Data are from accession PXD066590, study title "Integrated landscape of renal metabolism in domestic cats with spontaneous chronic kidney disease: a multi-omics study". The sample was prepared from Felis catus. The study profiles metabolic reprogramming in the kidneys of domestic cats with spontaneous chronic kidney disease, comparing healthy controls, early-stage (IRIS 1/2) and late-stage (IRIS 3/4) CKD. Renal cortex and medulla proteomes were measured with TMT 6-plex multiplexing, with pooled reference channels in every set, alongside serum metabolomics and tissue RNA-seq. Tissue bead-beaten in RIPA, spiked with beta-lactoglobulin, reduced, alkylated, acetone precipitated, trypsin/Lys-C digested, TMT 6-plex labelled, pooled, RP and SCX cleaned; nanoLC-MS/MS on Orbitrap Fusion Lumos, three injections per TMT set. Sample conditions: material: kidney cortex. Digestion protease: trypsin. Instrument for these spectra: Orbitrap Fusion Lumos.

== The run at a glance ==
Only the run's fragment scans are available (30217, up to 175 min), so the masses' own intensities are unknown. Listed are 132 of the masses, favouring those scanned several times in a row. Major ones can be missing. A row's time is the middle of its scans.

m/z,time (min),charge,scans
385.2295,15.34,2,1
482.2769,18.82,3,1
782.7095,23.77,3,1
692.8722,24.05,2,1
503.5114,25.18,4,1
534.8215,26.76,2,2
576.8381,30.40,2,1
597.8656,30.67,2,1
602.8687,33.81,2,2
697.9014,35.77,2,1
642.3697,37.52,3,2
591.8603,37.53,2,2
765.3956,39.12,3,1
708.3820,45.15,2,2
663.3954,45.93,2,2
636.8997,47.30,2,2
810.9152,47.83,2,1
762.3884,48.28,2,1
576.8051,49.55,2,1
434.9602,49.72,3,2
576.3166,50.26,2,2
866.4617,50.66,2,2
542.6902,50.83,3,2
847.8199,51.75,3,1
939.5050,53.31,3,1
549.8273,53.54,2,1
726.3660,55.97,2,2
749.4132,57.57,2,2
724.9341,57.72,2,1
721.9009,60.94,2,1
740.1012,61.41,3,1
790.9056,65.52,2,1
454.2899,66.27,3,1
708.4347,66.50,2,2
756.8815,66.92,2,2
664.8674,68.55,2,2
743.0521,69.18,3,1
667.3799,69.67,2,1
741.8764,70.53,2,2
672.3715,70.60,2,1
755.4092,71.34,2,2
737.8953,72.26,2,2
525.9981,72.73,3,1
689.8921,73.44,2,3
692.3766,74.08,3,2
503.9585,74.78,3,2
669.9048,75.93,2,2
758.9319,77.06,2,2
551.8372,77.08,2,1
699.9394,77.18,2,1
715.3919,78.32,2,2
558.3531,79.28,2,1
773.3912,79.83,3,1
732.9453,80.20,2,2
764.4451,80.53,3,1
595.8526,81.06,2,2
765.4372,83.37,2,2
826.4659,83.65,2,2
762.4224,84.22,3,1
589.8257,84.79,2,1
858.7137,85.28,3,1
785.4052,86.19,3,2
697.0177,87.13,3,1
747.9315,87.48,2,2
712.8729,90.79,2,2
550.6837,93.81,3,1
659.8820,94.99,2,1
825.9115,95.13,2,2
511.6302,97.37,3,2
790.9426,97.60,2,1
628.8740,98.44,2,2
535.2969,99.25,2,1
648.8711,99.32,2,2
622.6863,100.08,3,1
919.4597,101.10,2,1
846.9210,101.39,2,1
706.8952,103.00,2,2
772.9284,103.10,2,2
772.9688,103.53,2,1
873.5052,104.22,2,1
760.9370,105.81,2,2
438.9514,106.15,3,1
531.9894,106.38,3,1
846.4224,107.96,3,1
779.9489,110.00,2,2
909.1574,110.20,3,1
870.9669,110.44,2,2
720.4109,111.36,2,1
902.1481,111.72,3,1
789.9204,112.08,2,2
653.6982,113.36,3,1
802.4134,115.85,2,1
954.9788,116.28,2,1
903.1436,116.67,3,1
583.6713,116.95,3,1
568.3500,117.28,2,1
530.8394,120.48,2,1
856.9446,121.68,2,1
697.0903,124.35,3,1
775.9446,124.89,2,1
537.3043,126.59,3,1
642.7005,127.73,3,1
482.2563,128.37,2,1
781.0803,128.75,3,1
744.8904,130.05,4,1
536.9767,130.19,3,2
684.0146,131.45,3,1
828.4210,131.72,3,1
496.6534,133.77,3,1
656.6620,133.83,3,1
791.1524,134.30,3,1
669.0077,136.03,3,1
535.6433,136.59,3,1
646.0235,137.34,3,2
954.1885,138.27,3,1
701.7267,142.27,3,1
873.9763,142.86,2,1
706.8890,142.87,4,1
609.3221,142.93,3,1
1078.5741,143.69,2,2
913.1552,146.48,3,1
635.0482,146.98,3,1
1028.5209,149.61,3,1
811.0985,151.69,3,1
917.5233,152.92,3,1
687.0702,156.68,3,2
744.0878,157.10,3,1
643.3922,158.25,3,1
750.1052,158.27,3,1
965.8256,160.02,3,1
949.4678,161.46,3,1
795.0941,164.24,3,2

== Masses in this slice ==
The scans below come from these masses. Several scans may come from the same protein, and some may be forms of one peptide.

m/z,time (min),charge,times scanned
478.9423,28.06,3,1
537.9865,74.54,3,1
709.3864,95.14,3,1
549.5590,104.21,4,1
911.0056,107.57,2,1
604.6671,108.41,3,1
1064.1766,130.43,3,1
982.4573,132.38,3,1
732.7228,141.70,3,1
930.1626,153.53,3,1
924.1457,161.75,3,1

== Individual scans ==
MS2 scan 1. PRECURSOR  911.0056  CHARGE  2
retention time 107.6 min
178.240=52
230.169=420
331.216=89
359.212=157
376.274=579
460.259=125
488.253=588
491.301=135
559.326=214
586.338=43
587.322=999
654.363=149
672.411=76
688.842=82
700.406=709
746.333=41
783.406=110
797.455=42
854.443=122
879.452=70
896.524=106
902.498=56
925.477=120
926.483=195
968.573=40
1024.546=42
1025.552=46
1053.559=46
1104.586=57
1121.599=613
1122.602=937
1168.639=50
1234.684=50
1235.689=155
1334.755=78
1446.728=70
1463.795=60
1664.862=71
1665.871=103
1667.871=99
Sequence: [+229.1629]-EEVIPVAAEYDK[+229.1629]
Probability: 0.99
From: Medium-chain specific acyl-CoA dehydrogenase, mitochondrial (ALDH1A3, A0ABI7Y1A1)
Labelled peaks:
whole tag 230.17
a1 331.22
b1 359.21
y1 376.27
a2 460.26
b2 488.25
y2 491.30
a3 559.33
b3 587.32
y3 654.36
a4 672.41
b4 700.41
y4 783.41
b5 797.46
y5 854.44
b6 896.52
y6 925.48
y7 1024.55
y7 iso1 1025.55
y8 1121.60
y9 1234.68

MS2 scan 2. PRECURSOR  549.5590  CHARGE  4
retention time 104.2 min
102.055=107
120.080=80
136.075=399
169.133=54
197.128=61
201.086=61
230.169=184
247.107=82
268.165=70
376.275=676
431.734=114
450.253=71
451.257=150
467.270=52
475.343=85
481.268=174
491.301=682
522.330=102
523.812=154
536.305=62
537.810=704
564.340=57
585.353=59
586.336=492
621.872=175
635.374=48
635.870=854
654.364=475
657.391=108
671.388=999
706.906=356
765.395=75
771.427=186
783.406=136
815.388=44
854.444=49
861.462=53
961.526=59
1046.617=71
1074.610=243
Against scan 1, the neutral mass is about 374.21 Da heavier. The peaks in common include that scan's y1, y2, y3, y4 and y5. Shifted by that mass: that scan's b3 to 961.53 (b6 here), b4 to 1074.61 (b7 here).
Sequence: [+229.1629]-FAREEVIPVAAEYDK[+229.1629]
Probability: 0.99
From: Medium-chain specific acyl-CoA dehydrogenase, mitochondrial (ALDH1A3, A0ABI7Y1A1)
Labelled peaks:
E immonium 102.06
F immonium 120.08
Y immonium 136.08
PV-28 internal 169.13
PV internal 197.13
AE internal 201.09
whole tag 230.17
PVA internal 268.17
y1 376.28
b5^2 431.73
b6^2 481.27
y2 491.30
b7^2 537.81
b8^2 586.34
b9^2 635.87
y3 654.36
b10^2 671.39
b11^2 706.91
y4-18 765.40
b12^2 771.43
y4 783.41
y5 854.44
b6 961.53
a7 1046.62
b7 1074.61

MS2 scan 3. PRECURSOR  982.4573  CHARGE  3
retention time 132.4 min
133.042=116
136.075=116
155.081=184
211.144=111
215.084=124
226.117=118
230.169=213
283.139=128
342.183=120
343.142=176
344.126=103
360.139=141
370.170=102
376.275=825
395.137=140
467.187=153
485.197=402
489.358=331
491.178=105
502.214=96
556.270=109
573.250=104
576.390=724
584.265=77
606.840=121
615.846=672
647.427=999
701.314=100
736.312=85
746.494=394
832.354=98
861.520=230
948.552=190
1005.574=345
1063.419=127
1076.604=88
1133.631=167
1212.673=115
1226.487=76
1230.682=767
Sequence: MTEEPLMC[+57.0215]AYC[+57.0215]VTEPGAGSDVASIK[+229.1629]
Probability: 0.99
From: Medium-chain specific acyl-CoA dehydrogenase, mitochondrial (ALDH1A3, A0ABI7Y1A1)
Labelled peaks:
C(cam) immonium 133.04
Y immonium 136.08
PG internal 155.08
PL internal 211.14
b2-18 215.08
PGA internal 226.12
whole tag 230.17
PGAG internal 283.14
PLM internal 342.18
b3-18 344.13
TEE internal 360.14
PGAGS internal 370.17
y1 376.28
C[+57.0215]AY internal 395.14
PGAGSD internal 485.20
y2 489.36
b4 491.18
PLMC[+57.0215] internal 502.21
PLMC[+57.0215]A internal 573.25
y3 576.39
y11-18^2 606.84
y11^2 615.85
y4 647.43
b6 701.31
PLMC[+57.0215]AY internal 736.31
y5 746.49
b7 832.35
y6 861.52
y7 948.55
y8 1005.57
b9 1063.42
y9 1076.60
y10 1133.63
y11-18 1212.67
b10 1226.49
y11 1230.68

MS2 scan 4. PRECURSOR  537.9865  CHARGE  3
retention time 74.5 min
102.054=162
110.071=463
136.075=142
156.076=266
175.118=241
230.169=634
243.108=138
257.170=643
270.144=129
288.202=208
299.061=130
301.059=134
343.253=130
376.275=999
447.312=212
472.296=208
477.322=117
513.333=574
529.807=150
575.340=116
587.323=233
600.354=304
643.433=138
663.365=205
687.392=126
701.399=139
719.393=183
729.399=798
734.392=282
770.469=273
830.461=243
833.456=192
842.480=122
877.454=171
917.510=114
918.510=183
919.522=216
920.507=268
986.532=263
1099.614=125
Sequence: [+229.1629]-LEQEISGLHK[+229.1629]
Probability: 0.99
From: MAP7 domain containing 3 (A0ABI7WNL4)
Labelled peaks:
E immonium 102.05
H immonium 110.07
whole tag 230.17
y2^2 257.17
b1 343.25
y1 376.28
b2 472.30
y2 513.33
b3 600.35
a4 701.40
b4 729.40
y5 770.47
b5 842.48
b7 986.53
b8 1099.61

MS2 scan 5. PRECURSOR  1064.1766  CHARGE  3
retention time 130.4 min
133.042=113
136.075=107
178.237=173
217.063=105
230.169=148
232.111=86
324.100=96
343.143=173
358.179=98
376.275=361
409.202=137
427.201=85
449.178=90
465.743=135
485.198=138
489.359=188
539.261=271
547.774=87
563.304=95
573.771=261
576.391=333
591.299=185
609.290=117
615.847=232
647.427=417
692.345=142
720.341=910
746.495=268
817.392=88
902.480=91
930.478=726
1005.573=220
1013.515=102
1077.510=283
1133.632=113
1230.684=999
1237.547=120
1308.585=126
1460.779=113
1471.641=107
Compared with scan 3, this peptide measures about 245.16 Da heavier. The peaks in common include scan 3's y2, y3, y4, y5, y8, y10, y11 and y11^2. Moved by the same mass: scan 3's b7 to 1077.51, b9 to 1308.59, b10 to 1471.64.
Sequence: [+229.1629]-MTEEPLM[+15.9949]C[+57.0215]AYC[+57.0215]VTEPGAGSDVASIK[+229.1629]
Probability: 0.99
From: Medium-chain specific acyl-CoA dehydrogenase, mitochondrial (ALDH1A3, A0ABI7Y1A1)
Labelled peaks:
C(cam) immonium 133.04
Y immonium 136.08
whole tag 230.17
YC[+57.0215] internal 324.10
PLM[+15.9949] internal 358.18
y1 376.28
PGAGSD internal 485.20
y2 489.36
a3 563.30
y3 576.39
b3 591.30
y11^2 615.85
y4 647.43
a4 692.35
b4 720.34
y5 746.50
b5 817.39
a6 902.48
b6 930.48
y8 1005.57
b7-64 1013.52
b7 1077.51
y10 1133.63
y11 1230.68
b8 1237.55
b9 1308.59
y13 1460.78
b10 1471.64

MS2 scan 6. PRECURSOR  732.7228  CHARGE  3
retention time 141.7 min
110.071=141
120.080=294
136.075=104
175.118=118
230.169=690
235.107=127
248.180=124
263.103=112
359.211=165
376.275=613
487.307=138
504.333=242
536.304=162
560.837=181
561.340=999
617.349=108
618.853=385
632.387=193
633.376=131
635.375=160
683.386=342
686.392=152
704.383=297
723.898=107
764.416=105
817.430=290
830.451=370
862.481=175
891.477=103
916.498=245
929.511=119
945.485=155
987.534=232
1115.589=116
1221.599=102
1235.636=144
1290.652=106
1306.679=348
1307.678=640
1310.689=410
Sequence: [+229.1629]-EPGLGFN[+0.9840]FELTEQQK[+229.1629]
Probability: 0.99
From: Medium-chain specific acyl-CoA dehydrogenase, mitochondrial (ALDH1A3, A0ABI7Y1A1)
Labelled peaks:
F immonium 120.08
whole tag 230.17
b1 359.21
y1 376.28
y2-17 487.31
y2 504.33
y3 632.39
b5 683.39
b6 830.45
y5 862.48
b7 945.49
b9 1221.60

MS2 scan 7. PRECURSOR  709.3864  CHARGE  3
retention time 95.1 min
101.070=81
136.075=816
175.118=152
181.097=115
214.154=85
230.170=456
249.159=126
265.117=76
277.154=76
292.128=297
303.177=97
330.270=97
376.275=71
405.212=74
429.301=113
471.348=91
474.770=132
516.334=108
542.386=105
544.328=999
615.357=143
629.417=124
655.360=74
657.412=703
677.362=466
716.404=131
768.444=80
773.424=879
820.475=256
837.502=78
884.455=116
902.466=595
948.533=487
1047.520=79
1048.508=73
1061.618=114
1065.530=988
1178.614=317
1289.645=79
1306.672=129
Sequence: DAK[+229.1629]IYQIYEGTAQIQR
Probability: 0.99
From: Medium-chain specific acyl-CoA dehydrogenase, mitochondrial (ALDH1A3, A0ABI7Y1A1)
Labelled peaks:
Q immonium 101.07
Y immonium 136.08
y1 175.12
whole tag 230.17
IY-28 internal 249.16
IY internal 277.15
YQ internal 292.13
y2 303.18
IYQ internal 405.21
AK[+229.1629] internal 429.30
K[+229.1629]I internal 471.35
b6^2 474.77
a3 516.33
AK[+229.1629]I internal 542.39
b3 544.33
y5 615.36
a4 629.42
b4 657.41
b9^2 677.36
y6 716.40
y7 773.42
b5 820.48
y8-18 884.46
y8 902.47
b6 948.53
y9-18 1047.52
y9-17 1048.51
b7 1061.62
y9 1065.53
y10 1178.61
y11-17 1289.65
y11 1306.67

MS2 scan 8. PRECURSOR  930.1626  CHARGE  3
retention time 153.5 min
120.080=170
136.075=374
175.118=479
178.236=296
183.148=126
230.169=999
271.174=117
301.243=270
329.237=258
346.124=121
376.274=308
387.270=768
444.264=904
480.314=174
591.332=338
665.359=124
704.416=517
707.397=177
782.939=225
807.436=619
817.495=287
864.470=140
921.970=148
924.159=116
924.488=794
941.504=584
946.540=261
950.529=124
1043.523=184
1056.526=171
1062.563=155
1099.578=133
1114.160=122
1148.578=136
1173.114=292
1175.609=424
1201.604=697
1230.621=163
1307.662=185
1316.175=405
Sequence: [+229.1629]-VDFLIENDAEK[+229.1629]DYLYDVLR
Probability: 0.99
From: PDZ domain-containing protein (USH1C, A0ABI7XVH8)
Labelled peaks:
F immonium 120.08
Y immonium 136.08
y1 175.12
whole tag 230.17
y2-17 271.17
a1 301.24
b1 329.24
y3 387.27
b2 444.26
b3 591.33
y5 665.36
b4 704.42
y9^2 707.40
y11^2 807.44
b5 817.50
y13^2 921.97
parent-18^3 924.16
b12^2 924.49
y7 941.50
b6 946.54
y8 1056.53
b14^2 1062.56
y16^2 1099.58
y17^2 1173.11
b8 1175.61
b16^2 1201.60
y18^2 1230.62

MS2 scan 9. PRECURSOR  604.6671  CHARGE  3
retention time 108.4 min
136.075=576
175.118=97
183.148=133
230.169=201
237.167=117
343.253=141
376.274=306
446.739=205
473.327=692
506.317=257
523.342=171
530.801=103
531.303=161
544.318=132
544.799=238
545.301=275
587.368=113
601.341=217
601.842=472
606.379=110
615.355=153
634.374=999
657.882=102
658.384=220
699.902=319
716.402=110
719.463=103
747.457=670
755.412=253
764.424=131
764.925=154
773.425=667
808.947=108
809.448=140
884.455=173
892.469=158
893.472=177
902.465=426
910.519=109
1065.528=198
Against scan 7, this peptide measures about 314.16 Da lighter. Recurring here: scan 7's y1, y5, y6, y7, y8 and y9. Shifted by that mass: that scan's b4 to 343.25 (b1 here), b5 to 506.32 (b2 here), b6 to 634.37 (b3 here), b7 to 747.46 (b4 here).
Sequence: [+229.1629]-IYQIYEGTAQIQR
Probability: 0.99
From: Medium-chain specific acyl-CoA dehydrogenase, mitochondrial (ALDH1A3, A0ABI7Y1A1)
Labelled peaks:
Y immonium 136.08
y1 175.12
whole tag 230.17
b1 343.25
b2 506.32
y4 544.32
a3 606.38
y5 615.36
b3 634.37
y6 716.40
a4 719.46
b4 747.46
y7-18 755.41
y7 773.43
y8-18 884.46
y8 902.47
b5 910.52
y9 1065.53

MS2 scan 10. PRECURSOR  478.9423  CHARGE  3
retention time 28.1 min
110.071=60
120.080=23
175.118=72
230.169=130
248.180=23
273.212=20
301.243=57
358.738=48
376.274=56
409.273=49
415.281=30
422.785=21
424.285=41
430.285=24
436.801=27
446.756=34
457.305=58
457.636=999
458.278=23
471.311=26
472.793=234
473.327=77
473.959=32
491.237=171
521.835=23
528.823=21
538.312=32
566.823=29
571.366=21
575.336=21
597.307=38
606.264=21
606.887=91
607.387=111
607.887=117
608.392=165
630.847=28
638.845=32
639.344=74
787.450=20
Sequence: [+229.1629]-K[+229.1629]ELN[+0.9840]MGQR
Probability: 0.99
From: Medium-chain specific acyl-CoA dehydrogenase, mitochondrial (ALDH1A3, A0ABI7Y1A1)
Labelled peaks:
y1 175.12
whole tag 230.17
b2^2 358.74
b3^2 415.28
b4^2 472.79
y4 491.24
b5^2 538.31
b6^2 566.82
y5 606.26
b7^2 630.85

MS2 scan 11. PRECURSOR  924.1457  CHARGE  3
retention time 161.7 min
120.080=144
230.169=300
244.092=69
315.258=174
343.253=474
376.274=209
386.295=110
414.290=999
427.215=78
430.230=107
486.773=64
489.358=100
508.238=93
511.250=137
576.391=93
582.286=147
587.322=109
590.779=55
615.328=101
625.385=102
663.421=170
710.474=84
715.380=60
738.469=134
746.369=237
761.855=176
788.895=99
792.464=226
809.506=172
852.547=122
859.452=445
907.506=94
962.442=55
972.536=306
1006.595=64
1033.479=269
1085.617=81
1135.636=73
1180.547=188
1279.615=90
Sequence: [+229.1629]-ELDQC[+57.0215]SAFVNEIETIESSLK[+229.1629]
Probability: 0.98
From: Utrophin (UTRN, A0ABI7X2K6)
Labelled peaks:
F immonium 120.08
whole tag 230.17
y1 376.27
y2 489.36
y3 576.39
b3 587.32
y4 663.42
b4 715.38
y5 792.46
b6 962.44
y7 1006.60
b7 1033.48
y8 1135.64
b8 1180.55
b9 1279.62

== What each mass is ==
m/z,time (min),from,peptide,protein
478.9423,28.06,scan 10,[+229.1629]-K[+229.1629]ELN[+0.9840]MGQR,ALDH1A3
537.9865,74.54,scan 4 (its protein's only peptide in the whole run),[+229.1629]-LEQEISGLHK[+229.1629],MAP7 domain containing 3 (A0ABI7WNL4) (rests on one peptide)
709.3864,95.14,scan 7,DAK[+229.1629]IYQIYEGTAQIQR,ALDH1A3
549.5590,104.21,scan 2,[+229.1629]-FAREEVIPVAAEYDK[+229.1629],ALDH1A3
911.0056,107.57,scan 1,[+229.1629]-EEVIPVAAEYDK[+229.1629],ALDH1A3
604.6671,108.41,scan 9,[+229.1629]-IYQIYEGTAQIQR,ALDH1A3
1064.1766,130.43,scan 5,[+229.1629]-MTEEPLM[+15.9949]C[+57.0215]AYC[+57.0215]VTEPGAGSDVASIK[+229.1629],ALDH1A3
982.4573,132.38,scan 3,MTEEPLMC[+57.0215]AYC[+57.0215]VTEPGAGSDVASIK[+229.1629],ALDH1A3
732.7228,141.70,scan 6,[+229.1629]-EPGLGFN[+0.9840]FELTEQQK[+229.1629],ALDH1A3
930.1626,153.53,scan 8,[+229.1629]-VDFLIENDAEK[+229.1629]DYLYDVLR,USH1C
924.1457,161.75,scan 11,[+229.1629]-ELDQC[+57.0215]SAFVNEIETIESSLK[+229.1629],UTRN

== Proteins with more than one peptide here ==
- Scans 1, 2, 3, 5, 6, 7, 9 and 10: 7 peptides of Medium-chain specific acyl-CoA dehydrogenase, mitochondrial (ALDH1A3, A0ABI7Y1A1). These scans cover residues 92-106, 115-129, 209-233, 296-303 and 453-468 of its 481 residues.